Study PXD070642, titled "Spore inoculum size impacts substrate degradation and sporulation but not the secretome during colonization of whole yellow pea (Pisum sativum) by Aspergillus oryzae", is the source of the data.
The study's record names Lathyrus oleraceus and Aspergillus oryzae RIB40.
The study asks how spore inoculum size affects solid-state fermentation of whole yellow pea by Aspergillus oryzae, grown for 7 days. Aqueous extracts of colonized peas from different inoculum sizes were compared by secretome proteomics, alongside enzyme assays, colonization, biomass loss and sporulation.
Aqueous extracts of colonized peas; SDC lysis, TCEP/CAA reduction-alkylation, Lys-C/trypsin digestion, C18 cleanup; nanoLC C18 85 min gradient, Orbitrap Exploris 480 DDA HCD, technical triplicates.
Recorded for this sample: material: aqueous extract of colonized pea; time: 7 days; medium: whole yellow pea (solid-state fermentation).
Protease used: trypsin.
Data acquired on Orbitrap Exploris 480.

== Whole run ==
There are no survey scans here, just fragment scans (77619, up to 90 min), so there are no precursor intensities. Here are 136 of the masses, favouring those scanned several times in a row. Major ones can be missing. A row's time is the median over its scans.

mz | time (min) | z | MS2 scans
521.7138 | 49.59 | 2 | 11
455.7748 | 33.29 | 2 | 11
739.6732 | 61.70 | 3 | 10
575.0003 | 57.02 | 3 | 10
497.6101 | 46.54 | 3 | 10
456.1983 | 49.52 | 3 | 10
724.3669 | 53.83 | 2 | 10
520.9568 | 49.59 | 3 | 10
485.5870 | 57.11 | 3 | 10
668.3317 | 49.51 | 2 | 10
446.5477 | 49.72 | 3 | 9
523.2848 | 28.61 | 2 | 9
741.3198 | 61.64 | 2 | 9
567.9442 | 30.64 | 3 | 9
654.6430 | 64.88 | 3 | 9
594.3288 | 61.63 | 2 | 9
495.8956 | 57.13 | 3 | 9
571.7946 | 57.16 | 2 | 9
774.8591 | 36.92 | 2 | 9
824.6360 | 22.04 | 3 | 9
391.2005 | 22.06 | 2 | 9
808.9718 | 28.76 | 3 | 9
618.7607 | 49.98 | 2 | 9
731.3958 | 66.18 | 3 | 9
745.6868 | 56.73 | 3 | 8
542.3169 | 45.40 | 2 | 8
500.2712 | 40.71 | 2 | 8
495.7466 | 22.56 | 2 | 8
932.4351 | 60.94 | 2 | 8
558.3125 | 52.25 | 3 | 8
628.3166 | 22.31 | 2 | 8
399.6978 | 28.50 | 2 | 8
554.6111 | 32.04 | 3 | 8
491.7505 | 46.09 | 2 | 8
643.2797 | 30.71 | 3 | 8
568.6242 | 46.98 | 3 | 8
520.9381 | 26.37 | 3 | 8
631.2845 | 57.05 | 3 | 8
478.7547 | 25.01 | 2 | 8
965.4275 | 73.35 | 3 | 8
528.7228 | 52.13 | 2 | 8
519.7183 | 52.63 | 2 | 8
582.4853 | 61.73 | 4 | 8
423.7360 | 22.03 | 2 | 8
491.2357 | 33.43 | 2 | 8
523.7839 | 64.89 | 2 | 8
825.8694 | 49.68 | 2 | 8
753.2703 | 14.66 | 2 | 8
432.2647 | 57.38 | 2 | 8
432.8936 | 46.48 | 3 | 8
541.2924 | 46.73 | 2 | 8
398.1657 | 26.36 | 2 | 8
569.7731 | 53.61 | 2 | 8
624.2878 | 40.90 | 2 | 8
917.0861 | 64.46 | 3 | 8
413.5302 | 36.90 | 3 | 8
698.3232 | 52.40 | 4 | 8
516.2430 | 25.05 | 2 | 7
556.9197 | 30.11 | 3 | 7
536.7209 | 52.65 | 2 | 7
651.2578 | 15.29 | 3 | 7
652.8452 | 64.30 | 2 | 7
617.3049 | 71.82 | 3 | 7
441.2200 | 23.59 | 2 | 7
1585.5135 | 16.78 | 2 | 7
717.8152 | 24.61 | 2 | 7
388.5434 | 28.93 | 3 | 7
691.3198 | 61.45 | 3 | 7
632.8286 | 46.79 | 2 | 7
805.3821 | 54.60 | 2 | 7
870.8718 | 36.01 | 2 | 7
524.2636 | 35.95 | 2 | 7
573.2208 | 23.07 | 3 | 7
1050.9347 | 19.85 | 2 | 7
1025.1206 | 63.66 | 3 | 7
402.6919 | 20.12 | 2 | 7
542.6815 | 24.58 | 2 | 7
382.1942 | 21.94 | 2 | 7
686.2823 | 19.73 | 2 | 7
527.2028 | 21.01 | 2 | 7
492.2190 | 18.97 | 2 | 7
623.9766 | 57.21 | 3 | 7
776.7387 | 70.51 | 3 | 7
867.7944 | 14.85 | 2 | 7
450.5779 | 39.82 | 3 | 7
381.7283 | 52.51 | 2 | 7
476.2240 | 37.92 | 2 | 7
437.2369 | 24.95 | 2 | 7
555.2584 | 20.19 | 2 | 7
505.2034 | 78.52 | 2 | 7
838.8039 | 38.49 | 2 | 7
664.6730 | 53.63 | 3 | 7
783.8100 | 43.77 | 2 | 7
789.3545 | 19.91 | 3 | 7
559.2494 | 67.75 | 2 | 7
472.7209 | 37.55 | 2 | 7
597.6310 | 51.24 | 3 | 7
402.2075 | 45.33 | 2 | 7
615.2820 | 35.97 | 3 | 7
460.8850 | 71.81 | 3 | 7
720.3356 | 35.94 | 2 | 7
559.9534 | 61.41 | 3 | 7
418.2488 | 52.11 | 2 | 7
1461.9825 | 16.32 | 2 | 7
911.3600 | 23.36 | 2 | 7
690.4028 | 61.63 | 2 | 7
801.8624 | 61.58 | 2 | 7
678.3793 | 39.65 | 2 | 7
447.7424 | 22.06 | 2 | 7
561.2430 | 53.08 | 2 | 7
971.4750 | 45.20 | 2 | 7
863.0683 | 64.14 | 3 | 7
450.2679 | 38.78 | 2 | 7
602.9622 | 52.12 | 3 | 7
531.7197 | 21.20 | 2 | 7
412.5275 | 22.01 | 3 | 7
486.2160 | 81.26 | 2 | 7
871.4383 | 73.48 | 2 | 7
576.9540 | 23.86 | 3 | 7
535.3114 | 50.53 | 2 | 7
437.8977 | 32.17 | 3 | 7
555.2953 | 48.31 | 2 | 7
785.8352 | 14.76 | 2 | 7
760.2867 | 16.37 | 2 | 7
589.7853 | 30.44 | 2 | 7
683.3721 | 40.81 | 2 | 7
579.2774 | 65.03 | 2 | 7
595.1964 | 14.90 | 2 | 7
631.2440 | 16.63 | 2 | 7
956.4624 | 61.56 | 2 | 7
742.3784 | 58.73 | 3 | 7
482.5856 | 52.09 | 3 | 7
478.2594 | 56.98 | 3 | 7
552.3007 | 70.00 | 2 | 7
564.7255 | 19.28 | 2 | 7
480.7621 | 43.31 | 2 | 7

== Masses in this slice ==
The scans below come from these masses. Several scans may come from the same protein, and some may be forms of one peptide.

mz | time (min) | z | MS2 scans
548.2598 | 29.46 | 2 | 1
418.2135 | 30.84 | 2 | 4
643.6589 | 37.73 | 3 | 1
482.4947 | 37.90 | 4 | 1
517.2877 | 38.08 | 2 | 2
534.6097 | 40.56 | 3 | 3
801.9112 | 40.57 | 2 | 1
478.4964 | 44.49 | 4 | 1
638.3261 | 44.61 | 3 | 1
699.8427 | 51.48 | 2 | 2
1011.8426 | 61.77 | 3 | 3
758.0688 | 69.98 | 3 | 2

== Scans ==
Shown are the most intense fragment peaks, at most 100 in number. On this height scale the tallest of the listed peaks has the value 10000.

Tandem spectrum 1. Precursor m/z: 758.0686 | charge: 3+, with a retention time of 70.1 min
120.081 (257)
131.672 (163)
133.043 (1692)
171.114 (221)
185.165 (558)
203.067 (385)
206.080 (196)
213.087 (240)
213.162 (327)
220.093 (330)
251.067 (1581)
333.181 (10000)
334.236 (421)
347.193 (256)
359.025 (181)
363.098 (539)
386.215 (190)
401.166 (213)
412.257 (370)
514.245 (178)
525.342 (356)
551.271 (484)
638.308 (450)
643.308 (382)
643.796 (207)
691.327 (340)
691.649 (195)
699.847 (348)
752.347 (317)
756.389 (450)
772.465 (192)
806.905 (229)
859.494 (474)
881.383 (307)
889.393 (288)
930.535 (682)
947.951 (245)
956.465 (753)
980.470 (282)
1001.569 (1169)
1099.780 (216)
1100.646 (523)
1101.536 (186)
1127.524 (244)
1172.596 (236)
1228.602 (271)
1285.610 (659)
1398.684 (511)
Possible sequences: {"VIAGAISSGC(+57.02)NAAVAASAQLLAEK": 0.90}
From: DNA, SC038 (AO090038000016, Q2U3I9)
Ion assignments:
- 347.193: y3
- 772.465: y7
- 859.494: y8
- 930.535: y9
- 1001.569: y10
- 1100.646: y11
- 213.162: b2
- 412.257: b5
- 525.342: b6
- 1101.536: b12
- 1172.596: b13
- 185.165: a2
- 133.043: imm. C(cam)
Probable second peptide in the scan: SDC(+57.02)PDSTLLGTFVENHDNPR (3+), giving b2 203.067, b3 363.098, y3 386.215, y5 638.308, y6 752.347, y9 1127.524, y12 1398.684

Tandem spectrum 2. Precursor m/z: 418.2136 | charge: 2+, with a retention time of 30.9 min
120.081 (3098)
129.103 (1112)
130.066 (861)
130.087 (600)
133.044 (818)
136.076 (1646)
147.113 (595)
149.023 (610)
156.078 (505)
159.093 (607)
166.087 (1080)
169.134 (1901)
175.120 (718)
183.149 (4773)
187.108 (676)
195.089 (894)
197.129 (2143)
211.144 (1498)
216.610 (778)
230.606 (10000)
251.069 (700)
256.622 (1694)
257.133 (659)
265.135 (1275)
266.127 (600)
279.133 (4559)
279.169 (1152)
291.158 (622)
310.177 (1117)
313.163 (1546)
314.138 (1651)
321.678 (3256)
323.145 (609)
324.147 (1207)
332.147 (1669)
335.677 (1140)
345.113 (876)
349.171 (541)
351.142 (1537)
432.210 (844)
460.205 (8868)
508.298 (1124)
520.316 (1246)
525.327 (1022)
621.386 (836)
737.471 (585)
Possible sequences: {"HGHQPLF": 0.80}
From: DNA, SC038 (AO090038000016, Q2U3I9), if the peptide is right
Ion assignments:
- 166.087: y1
- 279.169: y2
- 195.089: b2
- 332.147: b3
- 460.205: b4
- 230.606: b4^2
- 279.133: b5^2
- 335.677: b6^2
- 314.138: b3-H2O
- 432.210: a4
- 183.149: internal PL-CO
- 211.144: internal PL
- 266.127: internal HQ
- 323.145: internal GHQ
- 120.081: imm. F

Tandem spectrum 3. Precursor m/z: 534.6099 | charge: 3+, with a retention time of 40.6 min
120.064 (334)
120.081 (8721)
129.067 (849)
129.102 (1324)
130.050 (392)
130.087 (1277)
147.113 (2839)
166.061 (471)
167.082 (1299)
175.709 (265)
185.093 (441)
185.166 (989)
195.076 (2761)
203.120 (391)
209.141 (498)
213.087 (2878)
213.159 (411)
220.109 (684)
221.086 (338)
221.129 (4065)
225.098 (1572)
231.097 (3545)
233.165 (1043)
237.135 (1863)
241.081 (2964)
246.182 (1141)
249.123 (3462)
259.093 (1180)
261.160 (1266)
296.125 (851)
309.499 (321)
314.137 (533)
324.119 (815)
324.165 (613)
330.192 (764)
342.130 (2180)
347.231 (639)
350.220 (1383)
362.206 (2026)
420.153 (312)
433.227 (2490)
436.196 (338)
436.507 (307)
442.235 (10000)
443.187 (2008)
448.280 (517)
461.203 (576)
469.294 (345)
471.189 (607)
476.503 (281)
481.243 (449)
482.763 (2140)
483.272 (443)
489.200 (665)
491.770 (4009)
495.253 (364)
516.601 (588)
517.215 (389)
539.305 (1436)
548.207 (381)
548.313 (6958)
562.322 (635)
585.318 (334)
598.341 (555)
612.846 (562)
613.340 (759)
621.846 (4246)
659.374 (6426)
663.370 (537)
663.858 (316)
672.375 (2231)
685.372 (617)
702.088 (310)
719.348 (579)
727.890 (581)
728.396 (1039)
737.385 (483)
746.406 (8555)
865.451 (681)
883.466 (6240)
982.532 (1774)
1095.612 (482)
Possible sequences: {"EETFLVHSPNTTVK": 0.99}
From: DNA, SC038 (AO090038000016, Q2U3I9)
Ion assignments:
- 147.113: y1
- 246.182: y2
- 347.231: y3
- 448.280: y4
- 562.322: y5
- 659.374: y6
- 330.192: y6^2
- 746.406: y7
- 883.466: y8
- 442.235: y8^2
- 982.532: y9
- 491.770: y9^2
- 1095.612: y10
- 548.313: y10^2
- 621.846: y11^2
- 672.375: y12^2
- 259.093: b2
- 129.102: y1-H2O
- 130.087: y1-NH3
- 728.396: y7-H2O
- 865.451: y8-H2O
- 433.227: y8-H2O^2
- 482.763: y9-H2O^2
- 539.305: y10-H2O^2
- 612.846: y11-H2O^2
- 613.340: y11-NH3^2
- 663.370: y12-H2O^2
- 663.858: y12-NH3^2
- 727.890: y13-H2O^2
- 241.081: b2-H2O
- 342.130: b3-H2O
- 489.200: b4-H2O
- 231.097: a2
- 167.082: internal SP-H2O
- 185.093: internal SP
- 185.166: internal LV-CO
- 209.141: internal VH-CO
- 213.159: internal LV
- 221.129: internal TF-CO
- 225.098: internal HS
- 233.165: internal FL-CO
- 237.135: internal VH
- 249.123: internal TF
- 261.160: internal FL
- 324.165: internal VHS
- 350.220: internal LVH
- 362.206: internal TFL
- 436.196: internal HSPN
- 120.081: imm. F

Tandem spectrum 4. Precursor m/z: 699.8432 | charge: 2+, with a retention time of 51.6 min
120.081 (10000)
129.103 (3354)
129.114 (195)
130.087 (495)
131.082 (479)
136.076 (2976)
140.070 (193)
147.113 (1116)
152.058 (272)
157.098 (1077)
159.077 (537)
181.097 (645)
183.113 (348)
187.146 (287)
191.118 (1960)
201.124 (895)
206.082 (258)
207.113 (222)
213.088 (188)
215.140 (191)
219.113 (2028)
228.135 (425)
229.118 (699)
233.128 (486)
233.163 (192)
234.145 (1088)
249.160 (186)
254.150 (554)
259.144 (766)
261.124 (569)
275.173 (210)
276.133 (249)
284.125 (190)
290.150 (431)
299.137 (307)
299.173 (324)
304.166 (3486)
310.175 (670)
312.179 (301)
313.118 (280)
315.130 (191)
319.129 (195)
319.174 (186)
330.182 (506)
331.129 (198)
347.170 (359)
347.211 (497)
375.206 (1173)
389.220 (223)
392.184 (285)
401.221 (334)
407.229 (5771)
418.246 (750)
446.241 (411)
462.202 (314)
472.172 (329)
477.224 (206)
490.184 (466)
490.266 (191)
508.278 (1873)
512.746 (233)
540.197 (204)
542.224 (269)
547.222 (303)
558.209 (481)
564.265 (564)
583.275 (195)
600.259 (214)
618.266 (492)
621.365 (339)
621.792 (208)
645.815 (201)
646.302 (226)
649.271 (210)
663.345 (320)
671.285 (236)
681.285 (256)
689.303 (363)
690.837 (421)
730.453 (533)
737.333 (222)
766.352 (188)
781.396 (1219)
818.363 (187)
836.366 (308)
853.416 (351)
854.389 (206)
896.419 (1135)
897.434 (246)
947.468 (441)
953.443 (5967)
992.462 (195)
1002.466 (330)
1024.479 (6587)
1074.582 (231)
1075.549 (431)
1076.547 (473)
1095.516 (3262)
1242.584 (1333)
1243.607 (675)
Possible sequences: {"GVFAAGDC(+57.02)ITPYK": 0.90}
From: DNA, SC038 (AO090038000016, Q2U3I9)
Ion assignments:
- 147.113: y1
- 310.175: y2
- 407.229: y3
- 508.278: y4
- 621.365: y5
- 781.396: y6
- 896.419: y7
- 953.443: y8
- 477.224: y8^2
- 1024.479: y9
- 512.746: y9^2
- 1095.516: y10
- 1242.584: y11
- 621.792: y11^2
- 157.098: b2
- 304.166: b3
- 375.206: b4
- 446.241: b5
- 992.462: b10
- 130.087: y1-NH3
- 389.220: y3-H2O
- 490.266: y4-H2O
- 129.103: a2
- 347.211: a4
- 418.246: a5
- 690.837: precursor-H2O^2
- 187.146: internal IT-CO
- 191.118: internal FA-CO
- 215.140: internal IT
- 219.113: internal FA
- 233.128: internal PY-CO
- 261.124: internal PY
- 290.150: internal FAA
- 315.130: internal AAGD
- 347.170: internal FAAG
- 120.081: imm. F
- 136.076: imm. Y

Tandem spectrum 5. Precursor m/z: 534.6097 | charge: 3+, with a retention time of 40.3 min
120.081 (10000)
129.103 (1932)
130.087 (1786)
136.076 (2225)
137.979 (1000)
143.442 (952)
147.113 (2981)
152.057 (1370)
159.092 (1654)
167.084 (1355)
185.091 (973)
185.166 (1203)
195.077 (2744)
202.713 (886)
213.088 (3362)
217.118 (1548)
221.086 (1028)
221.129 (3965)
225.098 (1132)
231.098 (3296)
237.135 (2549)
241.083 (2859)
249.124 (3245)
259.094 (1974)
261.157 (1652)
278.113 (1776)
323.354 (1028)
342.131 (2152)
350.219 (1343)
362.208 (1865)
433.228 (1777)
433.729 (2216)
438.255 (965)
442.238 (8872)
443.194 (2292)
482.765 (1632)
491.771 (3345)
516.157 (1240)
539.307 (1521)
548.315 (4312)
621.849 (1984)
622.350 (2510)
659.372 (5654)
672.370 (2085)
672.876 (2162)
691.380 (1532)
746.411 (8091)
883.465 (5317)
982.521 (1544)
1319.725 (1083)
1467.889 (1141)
The same precursor as scan 3 and at about the same time. Shared peaks include that scan's y7, y8, y8^2, y9, y9^2, y10^2, y11^2 and y12^2.
Possible sequences: {"EETFLVHSPNTTVK": 0.99}
From: DNA, SC038 (AO090038000016, Q2U3I9)
Ion assignments:
- 147.113: y1
- 659.372: y6
- 746.411: y7
- 883.465: y8
- 442.238: y8^2
- 982.521: y9
- 491.771: y9^2
- 548.315: y10^2
- 621.849: y11^2
- 672.370: y12^2
- 259.094: b2
- 129.103: y1-H2O
- 130.087: y1-NH3
- 433.228: y8-H2O^2
- 433.729: y8-NH3^2
- 482.765: y9-H2O^2
- 539.307: y10-H2O^2
- 241.083: b2-H2O
- 342.131: b3-H2O
- 231.098: a2
- 185.091: internal SP
- 221.129: internal TF-CO
- 225.098: internal HS
- 237.135: internal VH
- 249.124: internal TF
- 350.219: internal LVH
- 362.208: internal TFL
- 120.081: imm. F
- 622.350: y11^2 M+1
- 672.876: y12^2 M+1

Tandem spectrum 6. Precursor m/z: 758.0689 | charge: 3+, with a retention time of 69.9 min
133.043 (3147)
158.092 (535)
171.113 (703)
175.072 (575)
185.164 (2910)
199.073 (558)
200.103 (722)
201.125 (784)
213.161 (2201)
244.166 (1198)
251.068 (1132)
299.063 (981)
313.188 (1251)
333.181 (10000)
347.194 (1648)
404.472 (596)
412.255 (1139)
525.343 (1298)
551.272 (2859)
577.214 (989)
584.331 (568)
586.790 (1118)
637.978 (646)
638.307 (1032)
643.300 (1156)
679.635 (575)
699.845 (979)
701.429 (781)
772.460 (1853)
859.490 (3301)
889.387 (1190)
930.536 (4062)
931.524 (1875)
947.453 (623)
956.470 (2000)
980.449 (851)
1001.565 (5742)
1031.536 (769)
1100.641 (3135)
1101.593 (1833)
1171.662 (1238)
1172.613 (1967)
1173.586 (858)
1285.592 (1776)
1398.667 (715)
Same precursor as scan 1 and at about the same time. Shared peaks include that scan's b5, b6, y3, y7, y8, y9, y10 and y11.
Possible sequences: {"VIAGAISSGC(+57.02)NAAVAASAQLLAEK": 0.90}
From: DNA, SC038 (AO090038000016, Q2U3I9)
Ion assignments:
- 347.194: y3
- 701.429: y6
- 772.460: y7
- 859.490: y8
- 930.536: y9
- 1001.565: y10
- 1100.641: y11
- 1171.662: y12
- 213.161: b2
- 412.255: b5
- 525.343: b6
- 185.164: a2
- 200.103: internal AGA
- 313.188: internal AQL
- 133.043: imm. C(cam)

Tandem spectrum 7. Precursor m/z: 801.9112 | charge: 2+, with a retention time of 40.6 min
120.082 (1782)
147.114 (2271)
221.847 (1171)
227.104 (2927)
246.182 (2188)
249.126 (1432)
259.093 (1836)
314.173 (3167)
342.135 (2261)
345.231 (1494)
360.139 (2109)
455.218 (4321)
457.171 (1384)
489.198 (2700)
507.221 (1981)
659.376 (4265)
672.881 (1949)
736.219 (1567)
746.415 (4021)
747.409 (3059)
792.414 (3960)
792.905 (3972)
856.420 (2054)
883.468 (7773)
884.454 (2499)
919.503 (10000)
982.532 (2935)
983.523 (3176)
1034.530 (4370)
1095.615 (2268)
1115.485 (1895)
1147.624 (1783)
Possible sequences: {"EETFLVHSPNTTVK selected as M+1": 0.99}
From: DNA, SC038 (AO090038000016, Q2U3I9)
Ion assignments:
- 147.114: y1
- 246.182: y2
- 659.376: y6
- 746.415: y7
- 883.468: y8
- 982.532: y9
- 1095.615: y10
- 259.093: b2
- 360.139: b3
- 856.420: b7
- 342.135: b3-H2O
- 489.198: b4-H2O
- 792.414: precursor-H2O^2
- 792.905: precursor-NH3^2
- 249.126: internal TF
- 120.082: imm. F

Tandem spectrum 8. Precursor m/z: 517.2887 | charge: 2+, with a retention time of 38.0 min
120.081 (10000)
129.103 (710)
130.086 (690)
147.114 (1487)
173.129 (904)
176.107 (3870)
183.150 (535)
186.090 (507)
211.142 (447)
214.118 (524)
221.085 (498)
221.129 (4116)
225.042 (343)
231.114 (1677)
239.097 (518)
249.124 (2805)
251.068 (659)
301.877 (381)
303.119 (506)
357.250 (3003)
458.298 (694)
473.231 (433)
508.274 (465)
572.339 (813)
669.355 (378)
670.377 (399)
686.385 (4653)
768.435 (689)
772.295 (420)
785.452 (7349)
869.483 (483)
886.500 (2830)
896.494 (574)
Possible sequences: {"FTVNNTPIK": 0.99}
From: DNA, SC038 (AO090038000016, Q2U3I9)
Ion assignments:
- 147.114: y1
- 357.250: y3
- 458.298: y4
- 572.339: y5
- 686.385: y6
- 785.452: y7
- 886.500: y8
- 249.124: b2
- 129.103: y1-H2O
- 130.086: y1-NH3
- 669.355: y6-NH3
- 231.114: b2-H2O
- 221.129: a2
- 183.150: internal PI-CO
- 211.142: internal PI
- 214.118: internal VN
- 120.081: imm. F

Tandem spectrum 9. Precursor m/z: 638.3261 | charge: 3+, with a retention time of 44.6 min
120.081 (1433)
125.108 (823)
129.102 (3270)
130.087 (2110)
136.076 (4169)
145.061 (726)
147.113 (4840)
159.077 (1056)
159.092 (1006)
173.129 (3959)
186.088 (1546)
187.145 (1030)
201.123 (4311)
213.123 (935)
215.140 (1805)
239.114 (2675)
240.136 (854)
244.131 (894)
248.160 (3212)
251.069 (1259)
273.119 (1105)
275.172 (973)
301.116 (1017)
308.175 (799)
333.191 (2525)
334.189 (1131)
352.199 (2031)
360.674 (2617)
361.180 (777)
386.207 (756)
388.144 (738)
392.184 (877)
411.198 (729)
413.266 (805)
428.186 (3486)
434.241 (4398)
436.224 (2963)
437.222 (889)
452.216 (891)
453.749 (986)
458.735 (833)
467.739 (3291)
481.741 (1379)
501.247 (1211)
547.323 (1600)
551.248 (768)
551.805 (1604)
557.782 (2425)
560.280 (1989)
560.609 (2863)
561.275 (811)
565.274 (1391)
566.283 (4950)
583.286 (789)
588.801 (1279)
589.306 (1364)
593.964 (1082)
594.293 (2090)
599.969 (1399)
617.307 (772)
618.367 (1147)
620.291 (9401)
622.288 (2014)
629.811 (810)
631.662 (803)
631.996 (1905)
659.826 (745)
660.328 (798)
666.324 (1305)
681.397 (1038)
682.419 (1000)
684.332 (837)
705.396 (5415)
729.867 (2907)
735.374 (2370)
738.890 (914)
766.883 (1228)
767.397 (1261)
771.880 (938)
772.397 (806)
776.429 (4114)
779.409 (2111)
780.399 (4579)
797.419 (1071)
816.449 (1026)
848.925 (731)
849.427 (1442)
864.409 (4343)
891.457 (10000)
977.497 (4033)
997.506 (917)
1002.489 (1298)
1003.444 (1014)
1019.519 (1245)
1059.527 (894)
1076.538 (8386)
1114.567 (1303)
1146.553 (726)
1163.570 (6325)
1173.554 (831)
Possible sequences: {"LTHTGSSIHLELADGMTK selected as M+2": 0.99}
From: DNA, SC038 (AO090038000016, Q2U3I9)
Ion assignments:
- 147.113: y1
- 248.160: y2
- 436.224: y4
- 551.248: y5
- 622.288: y6
- 735.374: y7
- 864.409: y8
- 977.497: y9
- 1114.567: y10
- 557.782: y10^2
- 729.867: y14^2
- 780.399: y15^2
- 848.925: y16^2
- 566.283: y16^3
- 599.969: y17^3
- 215.140: b2
- 352.199: b3
- 684.332: b7
- 797.419: b8
- 467.739: b9^2
- 588.801: b11^2
- 766.883: b15^2
- 129.102: y1-H2O
- 130.087: y1-NH3
- 771.880: y15-NH3^2
- 334.189: b3-H2O
- 666.324: b7-H2O
- 779.409: b8-H2O
- 458.735: b9-H2O^2
- 187.145: a2
- 631.662: precursor-H2O^3
- 631.996: precursor-NH3^3
- 589.306: b11^2 M+1
- 849.427: y16^2 M+1

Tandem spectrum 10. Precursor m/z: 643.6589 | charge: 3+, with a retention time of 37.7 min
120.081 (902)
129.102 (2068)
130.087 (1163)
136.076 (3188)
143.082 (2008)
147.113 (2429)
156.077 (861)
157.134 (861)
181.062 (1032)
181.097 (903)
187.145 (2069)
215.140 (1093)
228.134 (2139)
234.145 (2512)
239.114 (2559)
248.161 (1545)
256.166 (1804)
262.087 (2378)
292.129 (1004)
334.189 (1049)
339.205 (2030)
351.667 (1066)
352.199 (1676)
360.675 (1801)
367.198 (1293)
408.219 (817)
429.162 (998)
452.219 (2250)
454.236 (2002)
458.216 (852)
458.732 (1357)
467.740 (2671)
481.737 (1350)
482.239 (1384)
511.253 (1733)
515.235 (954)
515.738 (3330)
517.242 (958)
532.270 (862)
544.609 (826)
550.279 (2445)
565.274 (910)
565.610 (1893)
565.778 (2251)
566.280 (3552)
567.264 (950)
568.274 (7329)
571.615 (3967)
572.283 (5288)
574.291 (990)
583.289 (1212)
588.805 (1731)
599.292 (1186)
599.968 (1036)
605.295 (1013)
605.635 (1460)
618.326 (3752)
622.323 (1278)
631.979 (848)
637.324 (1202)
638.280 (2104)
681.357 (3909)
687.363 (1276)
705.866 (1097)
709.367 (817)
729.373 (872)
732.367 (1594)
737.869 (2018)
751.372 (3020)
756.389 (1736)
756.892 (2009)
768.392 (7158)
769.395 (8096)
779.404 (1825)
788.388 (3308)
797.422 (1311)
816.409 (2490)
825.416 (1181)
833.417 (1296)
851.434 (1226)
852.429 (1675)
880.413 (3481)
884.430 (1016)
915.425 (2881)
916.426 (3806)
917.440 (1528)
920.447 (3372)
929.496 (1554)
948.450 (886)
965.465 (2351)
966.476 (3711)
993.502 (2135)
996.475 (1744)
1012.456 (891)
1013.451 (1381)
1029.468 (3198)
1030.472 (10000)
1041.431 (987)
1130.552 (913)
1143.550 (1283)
Possible sequences: {"LTHTGSSIHLELADGM(+15.99)TK selected as M+2": 0.99}
From: DNA, SC038 (AO090038000016, Q2U3I9)
Ion assignments:
- 147.113: y1
- 248.161: y2
- 452.219: y4
- 638.280: y6
- 751.372: y7
- 880.413: y8
- 993.502: y9
- 1130.552: y10
- 565.778: y10^2
- 622.323: y11^2
- 709.367: y13^2
- 737.869: y14^2
- 788.388: y15^2
- 571.615: y16^3
- 605.295: y17^3
- 215.140: b2
- 352.199: b3
- 797.422: b8
- 467.740: b9^2
- 588.805: b11^2
- 129.102: y1-H2O
- 130.087: y1-NH3
- 816.409: y8-CH4SO
- 929.496: y9-CH4SO
- 705.866: y14-CH4SO^2
- 756.389: y15-CH4SO^2
- 334.189: b3-H2O
- 779.404: b8-H2O
- 458.732: b9-H2O^2
- 729.373: b14-H2O^2
- 187.145: a2
- 637.324: precursor-NH3^3
- 566.280: y10^2 M+1
- 605.635: y17^3 M+1
- 756.892: y15-CH4SO^2 M+1

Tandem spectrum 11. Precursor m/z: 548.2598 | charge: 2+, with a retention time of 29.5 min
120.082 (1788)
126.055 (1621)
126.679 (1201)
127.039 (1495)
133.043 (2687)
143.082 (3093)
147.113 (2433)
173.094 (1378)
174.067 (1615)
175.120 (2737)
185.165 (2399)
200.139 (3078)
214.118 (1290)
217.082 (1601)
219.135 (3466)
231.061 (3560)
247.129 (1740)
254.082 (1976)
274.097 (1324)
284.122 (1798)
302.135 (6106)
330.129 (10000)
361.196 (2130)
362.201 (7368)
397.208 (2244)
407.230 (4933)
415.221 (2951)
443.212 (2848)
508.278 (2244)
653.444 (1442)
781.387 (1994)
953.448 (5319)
Relative to scan 4, the neutral mass is about 303.17 Da lighter. Shared peaks include that scan's y1, y3, y4, y6 and y8.
Possible sequences: {"AAGDC(+57.02)ITPYK": 0.99}
From: DNA, SC038 (AO090038000016, Q2U3I9)
Ion assignments:
- 147.113: y1
- 407.230: y3
- 508.278: y4
- 781.387: y6
- 953.448: y8
- 143.082: b2
- 133.043: imm. C(cam)

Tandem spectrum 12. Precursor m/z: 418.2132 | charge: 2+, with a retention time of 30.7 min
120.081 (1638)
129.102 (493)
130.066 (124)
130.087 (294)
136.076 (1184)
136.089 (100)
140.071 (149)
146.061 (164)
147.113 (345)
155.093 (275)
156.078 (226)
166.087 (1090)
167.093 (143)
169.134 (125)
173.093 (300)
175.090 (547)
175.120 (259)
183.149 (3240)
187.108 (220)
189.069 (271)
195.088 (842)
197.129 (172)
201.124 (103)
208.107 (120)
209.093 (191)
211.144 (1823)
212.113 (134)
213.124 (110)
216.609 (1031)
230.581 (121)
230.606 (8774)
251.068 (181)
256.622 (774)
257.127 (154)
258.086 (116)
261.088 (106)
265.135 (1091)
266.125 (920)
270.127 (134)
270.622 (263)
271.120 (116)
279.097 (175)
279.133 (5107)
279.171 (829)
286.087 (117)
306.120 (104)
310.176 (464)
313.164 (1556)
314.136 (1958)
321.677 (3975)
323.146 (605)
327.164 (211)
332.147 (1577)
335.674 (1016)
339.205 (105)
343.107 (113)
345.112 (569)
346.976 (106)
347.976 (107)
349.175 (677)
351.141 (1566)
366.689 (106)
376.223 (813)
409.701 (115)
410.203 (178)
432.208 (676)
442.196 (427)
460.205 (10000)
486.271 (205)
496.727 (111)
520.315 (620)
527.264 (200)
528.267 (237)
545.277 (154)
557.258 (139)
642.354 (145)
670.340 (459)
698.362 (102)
Possible sequences: {"HGHQPLF": 0.99}
From: DNA, SC038 (AO090038000016, Q2U3I9)
Ion assignments:
- 166.087: y1
- 279.171: y2
- 376.223: y3
- 698.362: y6
- 195.088: b2
- 332.147: b3
- 460.205: b4
- 230.606: b4^2
- 557.258: b5
- 279.133: b5^2
- 670.340: b6
- 335.674: b6^2
- 486.271: y4-H2O
- 314.136: b3-H2O
- 442.196: b4-H2O
- 270.127: b5-H2O^2
- 270.622: b5-NH3^2
- 327.164: b6-NH3^2
- 167.093: a2
- 432.208: a4
- 409.701: precursor-NH3^2
- 183.149: internal PL-CO
- 211.144: internal PL
- 266.125: internal HQ
- 323.146: internal GHQ
- 339.205: internal QPL
- 120.081: imm. F

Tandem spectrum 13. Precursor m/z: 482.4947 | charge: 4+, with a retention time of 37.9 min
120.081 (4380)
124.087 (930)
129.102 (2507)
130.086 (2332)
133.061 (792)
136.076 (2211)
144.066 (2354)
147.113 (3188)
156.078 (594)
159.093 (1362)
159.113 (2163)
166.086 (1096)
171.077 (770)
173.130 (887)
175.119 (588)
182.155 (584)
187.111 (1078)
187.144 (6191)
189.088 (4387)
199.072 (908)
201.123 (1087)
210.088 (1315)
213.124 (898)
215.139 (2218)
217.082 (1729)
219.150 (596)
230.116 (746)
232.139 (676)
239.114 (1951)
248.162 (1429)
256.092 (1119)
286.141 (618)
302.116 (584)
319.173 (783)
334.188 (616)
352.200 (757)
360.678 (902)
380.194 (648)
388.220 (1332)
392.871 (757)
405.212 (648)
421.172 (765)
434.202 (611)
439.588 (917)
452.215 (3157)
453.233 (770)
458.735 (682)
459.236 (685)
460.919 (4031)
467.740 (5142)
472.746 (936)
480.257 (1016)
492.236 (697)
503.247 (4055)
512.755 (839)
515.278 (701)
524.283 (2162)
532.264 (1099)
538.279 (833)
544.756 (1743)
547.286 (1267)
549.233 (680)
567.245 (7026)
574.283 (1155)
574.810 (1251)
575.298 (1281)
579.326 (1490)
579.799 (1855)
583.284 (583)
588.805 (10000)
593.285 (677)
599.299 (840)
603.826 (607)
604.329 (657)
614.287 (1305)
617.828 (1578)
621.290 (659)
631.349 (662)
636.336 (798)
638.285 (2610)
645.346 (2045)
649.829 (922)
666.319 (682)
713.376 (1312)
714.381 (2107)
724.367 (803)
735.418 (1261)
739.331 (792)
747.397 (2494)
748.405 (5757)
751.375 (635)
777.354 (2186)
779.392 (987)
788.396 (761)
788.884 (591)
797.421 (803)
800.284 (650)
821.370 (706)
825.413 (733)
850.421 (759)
Possible sequences: {"LTHTGSSIHLELADGM(+15.99)TK": 0.99}
From: DNA, SC038 (AO090038000016, Q2U3I9)
Ion assignments:
- 147.113: y1
- 248.162: y2
- 452.215: y4
- 567.245: y5
- 638.285: y6
- 751.375: y7
- 492.236: y14^3
- 788.396: y15^2
- 215.139: b2
- 352.200: b3
- 797.421: b8
- 467.740: b9^2
- 524.283: b10^2
- 588.805: b11^2
- 392.871: b11^3
- 645.346: b12^2
- 129.102: y1-H2O
- 130.086: y1-NH3
- 388.220: y4-CH4SO
- 434.202: y4-H2O
- 503.247: y5-CH4SO
- 549.233: y5-H2O
- 574.283: y6-CH4SO
- 334.188: b3-H2O
- 666.319: b7-H2O
- 779.392: b8-H2O
- 458.735: b9-H2O^2
- 515.278: b10-H2O^2
- 579.799: b11-H2O^2
- 636.336: b12-H2O^2
- 187.144: a2
- 380.194: internal HLE
- 459.236: b9-H2O^2 M+1

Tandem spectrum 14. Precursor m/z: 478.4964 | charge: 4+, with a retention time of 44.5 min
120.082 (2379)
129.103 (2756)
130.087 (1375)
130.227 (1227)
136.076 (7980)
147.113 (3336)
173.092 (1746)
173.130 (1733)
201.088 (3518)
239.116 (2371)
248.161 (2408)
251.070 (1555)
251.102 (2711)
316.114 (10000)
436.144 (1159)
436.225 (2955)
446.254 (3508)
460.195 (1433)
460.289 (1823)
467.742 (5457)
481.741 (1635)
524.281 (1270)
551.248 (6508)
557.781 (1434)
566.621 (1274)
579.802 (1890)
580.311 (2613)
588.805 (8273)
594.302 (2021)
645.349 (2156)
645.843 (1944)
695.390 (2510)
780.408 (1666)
Compared with scan 13, the neutral mass is about 15.99 Da lighter. Recurring here: that scan's b9^2, b10^2, b11^2, b12^2, y1 and y2. Moved by the same mass: scan 13's y4 to 436.225, y5 to 551.248.
Possible sequences: {"LTHTGSSIHLELADGMTK": 0.99}
From: DNA, SC038 (AO090038000016, Q2U3I9)
Ion assignments:
- 147.113: y1
- 248.161: y2
- 436.225: y4
- 551.248: y5
- 557.781: y10^2
- 467.742: b9^2
- 524.281: b10^2
- 588.805: b11^2
- 645.349: b12^2
- 129.103: y1-H2O
- 130.087: y1-NH3
- 579.802: b11-H2O^2

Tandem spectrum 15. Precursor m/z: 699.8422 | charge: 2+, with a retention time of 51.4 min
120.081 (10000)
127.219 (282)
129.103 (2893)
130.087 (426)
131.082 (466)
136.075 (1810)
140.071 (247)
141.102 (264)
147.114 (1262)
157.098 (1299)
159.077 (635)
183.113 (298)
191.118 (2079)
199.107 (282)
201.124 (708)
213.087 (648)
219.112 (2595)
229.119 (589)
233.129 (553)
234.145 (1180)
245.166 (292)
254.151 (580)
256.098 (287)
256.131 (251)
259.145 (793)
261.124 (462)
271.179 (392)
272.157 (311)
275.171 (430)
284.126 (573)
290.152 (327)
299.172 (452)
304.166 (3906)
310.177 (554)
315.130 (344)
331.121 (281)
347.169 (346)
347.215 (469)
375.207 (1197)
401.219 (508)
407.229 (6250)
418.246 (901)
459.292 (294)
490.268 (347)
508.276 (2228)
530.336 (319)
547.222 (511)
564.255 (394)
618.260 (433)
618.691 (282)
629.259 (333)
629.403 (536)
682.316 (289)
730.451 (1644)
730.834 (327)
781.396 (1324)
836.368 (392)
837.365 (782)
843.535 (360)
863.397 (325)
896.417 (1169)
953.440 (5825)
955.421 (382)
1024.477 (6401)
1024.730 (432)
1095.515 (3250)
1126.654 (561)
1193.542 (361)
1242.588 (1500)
Same precursor as scan 4 and at about the same time. Recurring here: that scan's y3, y4, y6, y7, y8, y9, y10 and y11.
Possible sequences: {"GVFAAGDC(+57.02)ITPYK": 0.99}
From: DNA, SC038 (AO090038000016, Q2U3I9)
Ion assignments:
- 147.114: y1
- 310.177: y2
- 407.229: y3
- 508.276: y4
- 781.396: y6
- 896.417: y7
- 953.440: y8
- 1024.477: y9
- 1095.515: y10
- 1242.588: y11
- 157.098: b2
- 304.166: b3
- 375.207: b4
- 130.087: y1-NH3
- 490.268: y4-H2O
- 129.103: a2
- 191.118: internal FA-CO
- 199.107: internal TP
- 219.112: internal FA
- 233.129: internal PY-CO
- 261.124: internal PY
- 290.152: internal FAA
- 315.130: internal AAGD
- 347.169: internal FAAG
- 120.081: imm. F
- 136.075: imm. Y

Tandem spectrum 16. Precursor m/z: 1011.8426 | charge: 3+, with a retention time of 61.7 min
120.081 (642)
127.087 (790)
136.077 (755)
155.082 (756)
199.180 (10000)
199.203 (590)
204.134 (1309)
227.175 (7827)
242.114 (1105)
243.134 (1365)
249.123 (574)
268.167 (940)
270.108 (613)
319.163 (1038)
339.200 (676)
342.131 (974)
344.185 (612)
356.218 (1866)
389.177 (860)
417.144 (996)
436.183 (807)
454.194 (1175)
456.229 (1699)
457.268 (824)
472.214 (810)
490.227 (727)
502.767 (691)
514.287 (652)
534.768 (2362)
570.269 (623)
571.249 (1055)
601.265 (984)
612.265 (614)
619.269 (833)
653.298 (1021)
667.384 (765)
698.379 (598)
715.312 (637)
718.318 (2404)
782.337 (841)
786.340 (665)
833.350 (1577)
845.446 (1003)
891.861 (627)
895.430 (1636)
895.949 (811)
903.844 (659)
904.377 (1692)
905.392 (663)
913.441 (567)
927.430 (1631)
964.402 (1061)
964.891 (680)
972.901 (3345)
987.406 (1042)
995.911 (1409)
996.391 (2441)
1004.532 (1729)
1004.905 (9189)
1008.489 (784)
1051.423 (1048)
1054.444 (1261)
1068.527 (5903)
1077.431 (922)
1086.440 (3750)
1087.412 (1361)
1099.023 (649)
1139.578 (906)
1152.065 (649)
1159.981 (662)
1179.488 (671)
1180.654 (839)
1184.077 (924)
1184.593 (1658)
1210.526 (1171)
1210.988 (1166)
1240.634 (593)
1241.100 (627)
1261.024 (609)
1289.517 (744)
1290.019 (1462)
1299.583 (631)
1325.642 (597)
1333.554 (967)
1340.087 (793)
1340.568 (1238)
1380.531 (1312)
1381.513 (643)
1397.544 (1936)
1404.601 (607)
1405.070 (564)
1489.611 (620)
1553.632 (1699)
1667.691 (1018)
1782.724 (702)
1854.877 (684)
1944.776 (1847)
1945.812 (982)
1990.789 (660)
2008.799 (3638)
Possible sequences: {"GPLASQLGLELTPM(+15.99)GDINAAPPM(+15.99)HQTSVR": 0.90}
From: DNA, SC038 (AO090038000016, Q2U3I9)
Ion assignments:
- 1068.527: y9
- 534.768: y9^2
- 1139.578: y10
- 927.430: y17^2
- 1099.023: y20^2
- 1184.077: y22^2
- 1240.634: y23^2
- 155.082: b2
- 268.167: b3
- 339.200: b4
- 667.384: b7
- 1180.654: b12
- 1004.532: y9-CH4SO
- 502.767: y9-CH4SO^2
- 127.087: a2

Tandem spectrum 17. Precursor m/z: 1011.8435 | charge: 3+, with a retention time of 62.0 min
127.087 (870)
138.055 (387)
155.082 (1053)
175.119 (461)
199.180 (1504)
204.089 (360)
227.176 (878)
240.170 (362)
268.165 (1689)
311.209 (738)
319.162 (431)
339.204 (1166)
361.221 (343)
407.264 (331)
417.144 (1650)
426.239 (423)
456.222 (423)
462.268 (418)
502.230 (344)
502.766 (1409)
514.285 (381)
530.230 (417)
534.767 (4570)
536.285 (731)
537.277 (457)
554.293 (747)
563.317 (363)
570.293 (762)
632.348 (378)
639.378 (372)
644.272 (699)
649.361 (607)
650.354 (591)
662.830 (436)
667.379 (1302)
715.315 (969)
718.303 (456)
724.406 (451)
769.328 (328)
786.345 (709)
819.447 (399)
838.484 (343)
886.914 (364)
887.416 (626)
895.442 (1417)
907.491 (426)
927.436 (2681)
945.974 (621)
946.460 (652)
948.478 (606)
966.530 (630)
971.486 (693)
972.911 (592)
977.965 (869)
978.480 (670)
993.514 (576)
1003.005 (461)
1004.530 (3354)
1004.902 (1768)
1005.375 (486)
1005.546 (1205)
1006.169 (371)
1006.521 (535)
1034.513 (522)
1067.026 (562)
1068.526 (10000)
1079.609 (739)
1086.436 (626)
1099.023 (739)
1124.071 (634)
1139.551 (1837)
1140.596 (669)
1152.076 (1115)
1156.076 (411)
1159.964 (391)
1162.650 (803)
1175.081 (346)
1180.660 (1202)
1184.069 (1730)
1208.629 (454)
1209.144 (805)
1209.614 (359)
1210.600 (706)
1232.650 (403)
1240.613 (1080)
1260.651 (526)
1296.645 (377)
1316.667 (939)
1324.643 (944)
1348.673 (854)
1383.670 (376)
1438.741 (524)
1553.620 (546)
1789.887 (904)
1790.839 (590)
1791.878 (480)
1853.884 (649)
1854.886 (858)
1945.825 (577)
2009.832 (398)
The same precursor as scan 16 and at about the same time. Recurring here: that scan's b7, b12, y9, y9^2, y17^2, y20^2, y22^2 and y23^2.
Possible sequences: {"GPLASQLGLELTPM(+15.99)GDINAAPPM(+15.99)HQTSVR": 0.99}
From: DNA, SC038 (AO090038000016, Q2U3I9)
Ion assignments:
- 175.119: y1
- 361.221: y3
- 462.268: y4
- 971.486: y8
- 1068.526: y9
- 534.767: y9^2
- 1139.551: y10
- 570.293: y10^2
- 1210.600: y11
- 1324.643: y12
- 662.830: y12^2
- 1853.884: y17
- 927.436: y17^2
- 977.965: y18^2
- 1034.513: y19^2
- 1099.023: y20^2
- 1184.069: y22^2
- 1240.613: y23^2
- 1383.670: y26^2
- 155.082: b2
- 268.165: b3
- 339.204: b4
- 426.239: b5
- 554.293: b6
- 667.379: b7
- 724.406: b8
- 966.530: b10
- 1079.609: b11
- 1180.660: b12
- 1004.530: y9-CH4SO
- 502.766: y9-CH4SO^2
- 1260.651: y12-CH4SO
- 895.442: y17-CH4SO^2
- 1067.026: y20-CH4SO^2
- 1152.076: y22-CH4SO^2
- 1175.081: y22-H2O^2
- 536.285: b6-H2O
- 537.277: b6-NH3
- 649.361: b7-H2O
- 650.354: b7-NH3
- 1162.650: b12-H2O
- 127.087: a2
- 240.170: a3
- 311.209: a4
- 1006.169: precursor-NH3^3
- 417.144: internal PM(+15.99)GD
- 530.230: internal PM(+15.99)GDI
- 644.272: internal PM(+15.99)GDIN
- 1854.886: y17 M+1

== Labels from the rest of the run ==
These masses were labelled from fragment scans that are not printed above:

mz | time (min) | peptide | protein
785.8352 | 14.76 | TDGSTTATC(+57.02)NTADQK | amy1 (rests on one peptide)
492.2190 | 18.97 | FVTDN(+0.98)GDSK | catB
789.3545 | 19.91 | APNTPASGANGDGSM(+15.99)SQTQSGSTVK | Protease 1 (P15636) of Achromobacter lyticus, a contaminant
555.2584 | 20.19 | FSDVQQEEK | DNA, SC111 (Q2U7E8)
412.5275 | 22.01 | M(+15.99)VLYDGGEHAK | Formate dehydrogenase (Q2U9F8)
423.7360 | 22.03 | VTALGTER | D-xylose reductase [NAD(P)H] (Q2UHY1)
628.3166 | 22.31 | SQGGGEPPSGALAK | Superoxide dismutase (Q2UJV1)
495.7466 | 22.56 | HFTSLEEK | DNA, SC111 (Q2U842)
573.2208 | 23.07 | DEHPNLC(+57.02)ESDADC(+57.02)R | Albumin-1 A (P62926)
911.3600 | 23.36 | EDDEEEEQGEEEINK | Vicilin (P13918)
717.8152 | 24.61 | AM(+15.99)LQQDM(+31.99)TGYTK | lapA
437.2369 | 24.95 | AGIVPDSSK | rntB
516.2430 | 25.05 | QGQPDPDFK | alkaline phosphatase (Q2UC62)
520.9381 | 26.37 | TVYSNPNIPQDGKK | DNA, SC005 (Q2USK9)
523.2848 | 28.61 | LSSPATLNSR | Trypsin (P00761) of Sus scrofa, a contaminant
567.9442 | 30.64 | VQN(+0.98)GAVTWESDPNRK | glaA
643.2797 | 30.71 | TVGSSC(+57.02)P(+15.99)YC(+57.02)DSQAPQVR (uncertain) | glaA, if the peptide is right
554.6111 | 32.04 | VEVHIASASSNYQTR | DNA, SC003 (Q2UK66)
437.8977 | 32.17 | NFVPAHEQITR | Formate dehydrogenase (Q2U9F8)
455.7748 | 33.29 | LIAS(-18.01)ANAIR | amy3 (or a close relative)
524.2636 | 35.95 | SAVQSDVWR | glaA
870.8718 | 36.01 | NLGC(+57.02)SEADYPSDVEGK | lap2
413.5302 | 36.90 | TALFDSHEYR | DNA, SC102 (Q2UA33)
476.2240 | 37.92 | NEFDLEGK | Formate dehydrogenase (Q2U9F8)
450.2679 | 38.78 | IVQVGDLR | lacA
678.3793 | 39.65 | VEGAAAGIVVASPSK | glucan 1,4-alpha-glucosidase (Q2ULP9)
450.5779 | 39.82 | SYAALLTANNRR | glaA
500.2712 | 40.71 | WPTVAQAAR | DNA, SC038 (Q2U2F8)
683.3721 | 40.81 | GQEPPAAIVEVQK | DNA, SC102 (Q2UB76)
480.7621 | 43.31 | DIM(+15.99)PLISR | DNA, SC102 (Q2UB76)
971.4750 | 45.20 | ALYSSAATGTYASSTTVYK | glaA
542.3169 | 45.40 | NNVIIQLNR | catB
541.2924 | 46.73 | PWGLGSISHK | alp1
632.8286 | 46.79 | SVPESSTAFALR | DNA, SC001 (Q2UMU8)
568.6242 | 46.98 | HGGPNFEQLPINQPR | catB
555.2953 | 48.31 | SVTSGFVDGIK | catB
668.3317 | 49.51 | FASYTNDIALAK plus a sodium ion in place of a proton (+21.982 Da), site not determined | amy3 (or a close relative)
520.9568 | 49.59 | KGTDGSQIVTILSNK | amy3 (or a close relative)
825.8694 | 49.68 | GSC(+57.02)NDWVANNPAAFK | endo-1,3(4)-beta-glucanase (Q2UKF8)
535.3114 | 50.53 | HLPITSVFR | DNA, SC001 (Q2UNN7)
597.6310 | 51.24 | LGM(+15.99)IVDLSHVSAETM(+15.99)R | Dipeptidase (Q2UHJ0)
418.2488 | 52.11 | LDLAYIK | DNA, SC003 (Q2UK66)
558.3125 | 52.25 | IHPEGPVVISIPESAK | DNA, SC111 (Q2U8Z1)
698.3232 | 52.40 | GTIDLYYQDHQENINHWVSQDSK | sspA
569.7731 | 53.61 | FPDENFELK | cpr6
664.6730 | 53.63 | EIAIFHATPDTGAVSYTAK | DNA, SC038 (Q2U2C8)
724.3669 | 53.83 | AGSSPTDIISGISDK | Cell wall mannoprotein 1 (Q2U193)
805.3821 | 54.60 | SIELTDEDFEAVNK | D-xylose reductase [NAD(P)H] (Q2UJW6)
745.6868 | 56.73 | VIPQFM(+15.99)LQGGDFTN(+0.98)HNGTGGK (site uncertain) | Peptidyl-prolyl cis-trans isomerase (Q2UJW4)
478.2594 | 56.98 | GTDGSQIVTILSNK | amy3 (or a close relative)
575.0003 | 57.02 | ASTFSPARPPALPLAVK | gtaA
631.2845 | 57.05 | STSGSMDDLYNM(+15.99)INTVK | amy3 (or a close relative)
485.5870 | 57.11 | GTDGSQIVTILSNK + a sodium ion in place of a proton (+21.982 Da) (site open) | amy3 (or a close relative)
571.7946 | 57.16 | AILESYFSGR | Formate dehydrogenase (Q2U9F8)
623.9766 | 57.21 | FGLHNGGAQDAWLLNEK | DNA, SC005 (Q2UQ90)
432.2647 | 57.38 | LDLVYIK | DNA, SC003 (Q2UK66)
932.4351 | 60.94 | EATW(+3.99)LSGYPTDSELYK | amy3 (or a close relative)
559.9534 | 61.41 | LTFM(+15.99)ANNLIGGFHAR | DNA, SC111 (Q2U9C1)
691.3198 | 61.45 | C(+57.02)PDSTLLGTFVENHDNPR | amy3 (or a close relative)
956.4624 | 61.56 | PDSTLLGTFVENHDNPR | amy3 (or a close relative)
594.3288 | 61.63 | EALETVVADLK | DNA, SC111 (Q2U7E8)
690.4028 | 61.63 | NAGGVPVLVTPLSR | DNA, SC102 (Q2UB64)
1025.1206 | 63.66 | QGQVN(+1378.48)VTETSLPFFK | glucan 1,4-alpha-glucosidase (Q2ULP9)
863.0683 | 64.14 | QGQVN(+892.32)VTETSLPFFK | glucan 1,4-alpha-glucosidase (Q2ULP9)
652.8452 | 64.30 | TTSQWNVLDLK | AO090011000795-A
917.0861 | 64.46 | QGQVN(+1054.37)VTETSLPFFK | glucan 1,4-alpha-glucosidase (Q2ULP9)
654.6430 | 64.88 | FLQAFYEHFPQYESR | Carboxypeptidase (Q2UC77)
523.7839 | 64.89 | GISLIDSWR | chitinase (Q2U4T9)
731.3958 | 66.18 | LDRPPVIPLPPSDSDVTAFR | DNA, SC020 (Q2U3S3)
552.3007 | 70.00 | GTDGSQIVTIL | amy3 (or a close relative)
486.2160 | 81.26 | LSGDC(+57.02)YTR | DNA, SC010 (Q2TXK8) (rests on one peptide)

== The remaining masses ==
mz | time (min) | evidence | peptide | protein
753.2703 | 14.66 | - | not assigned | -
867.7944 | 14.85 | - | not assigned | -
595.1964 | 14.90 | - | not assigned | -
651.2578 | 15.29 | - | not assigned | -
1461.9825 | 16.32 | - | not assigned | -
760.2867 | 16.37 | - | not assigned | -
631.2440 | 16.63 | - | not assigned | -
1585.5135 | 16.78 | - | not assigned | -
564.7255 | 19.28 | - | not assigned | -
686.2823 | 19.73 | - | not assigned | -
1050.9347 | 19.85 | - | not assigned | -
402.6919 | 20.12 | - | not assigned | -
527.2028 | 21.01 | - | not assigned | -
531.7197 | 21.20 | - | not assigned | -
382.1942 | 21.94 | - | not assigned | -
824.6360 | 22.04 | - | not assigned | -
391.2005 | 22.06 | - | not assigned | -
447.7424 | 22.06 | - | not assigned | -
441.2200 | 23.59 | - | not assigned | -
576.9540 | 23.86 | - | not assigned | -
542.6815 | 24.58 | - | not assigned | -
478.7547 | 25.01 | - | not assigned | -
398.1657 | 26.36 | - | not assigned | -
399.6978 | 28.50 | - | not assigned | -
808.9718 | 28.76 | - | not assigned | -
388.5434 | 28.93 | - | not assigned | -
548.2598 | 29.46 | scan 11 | AAGDC(+57.02)ITPYK | DNA, SC038 (Q2U3I9)
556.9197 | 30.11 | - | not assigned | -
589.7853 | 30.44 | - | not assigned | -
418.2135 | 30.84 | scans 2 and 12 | HGHQPLF | DNA, SC038 (Q2U3I9)
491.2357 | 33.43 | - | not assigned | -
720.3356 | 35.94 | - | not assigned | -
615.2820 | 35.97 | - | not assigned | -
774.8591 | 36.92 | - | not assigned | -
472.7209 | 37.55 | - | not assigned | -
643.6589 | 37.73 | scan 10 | LTHTGSSIHLELADGM(+15.99)TK selected as M+2 | DNA, SC038 (Q2U3I9)
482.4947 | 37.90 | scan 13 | LTHTGSSIHLELADGM(+15.99)TK | DNA, SC038 (Q2U3I9)
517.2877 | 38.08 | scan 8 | FTVNNTPIK | DNA, SC038 (Q2U3I9)
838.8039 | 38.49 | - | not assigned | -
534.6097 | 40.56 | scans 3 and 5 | EETFLVHSPNTTVK | DNA, SC038 (Q2U3I9)
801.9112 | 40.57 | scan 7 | EETFLVHSPNTTVK selected as M+1 | DNA, SC038 (Q2U3I9)
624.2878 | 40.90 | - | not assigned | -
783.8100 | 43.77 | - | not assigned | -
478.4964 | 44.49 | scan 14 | LTHTGSSIHLELADGMTK | DNA, SC038 (Q2U3I9)
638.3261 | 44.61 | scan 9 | LTHTGSSIHLELADGMTK selected as M+2 | DNA, SC038 (Q2U3I9)
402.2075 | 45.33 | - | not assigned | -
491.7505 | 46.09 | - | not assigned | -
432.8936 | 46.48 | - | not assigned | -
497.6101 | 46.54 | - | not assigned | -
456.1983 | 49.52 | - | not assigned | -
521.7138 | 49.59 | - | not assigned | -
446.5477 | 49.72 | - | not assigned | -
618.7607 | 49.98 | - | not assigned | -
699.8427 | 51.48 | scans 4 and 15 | GVFAAGDC(+57.02)ITPYK | DNA, SC038 (Q2U3I9)
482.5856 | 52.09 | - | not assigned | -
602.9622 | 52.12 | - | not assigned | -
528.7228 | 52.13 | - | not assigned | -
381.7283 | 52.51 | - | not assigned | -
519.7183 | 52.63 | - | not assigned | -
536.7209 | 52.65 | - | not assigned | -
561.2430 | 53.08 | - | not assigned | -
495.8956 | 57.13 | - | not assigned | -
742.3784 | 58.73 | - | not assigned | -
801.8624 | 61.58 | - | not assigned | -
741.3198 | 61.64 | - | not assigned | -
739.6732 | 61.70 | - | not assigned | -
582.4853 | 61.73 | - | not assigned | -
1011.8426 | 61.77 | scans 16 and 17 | GPLASQLGLELTPM(+15.99)GDINAAPPM(+15.99)HQTSVR | DNA, SC038 (Q2U3I9)
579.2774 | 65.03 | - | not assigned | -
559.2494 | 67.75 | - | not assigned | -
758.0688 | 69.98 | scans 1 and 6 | VIAGAISSGC(+57.02)NAAVAASAQLLAEK | DNA, SC038 (Q2U3I9)
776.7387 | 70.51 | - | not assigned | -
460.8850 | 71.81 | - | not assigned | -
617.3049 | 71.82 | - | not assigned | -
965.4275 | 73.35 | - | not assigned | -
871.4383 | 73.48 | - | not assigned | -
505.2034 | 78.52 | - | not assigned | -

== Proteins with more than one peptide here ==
- Scans 1, 3, 4, 5, 6, 7, 8, 9, 10, 11, 12, 13, 14, 15, 16 and 17: 8 peptides of DNA, SC038 (AO090038000016, Q2U3I9). These scans cover residues 187-195 and 197-301 of its 301 residues. Scan 2 may belong here too.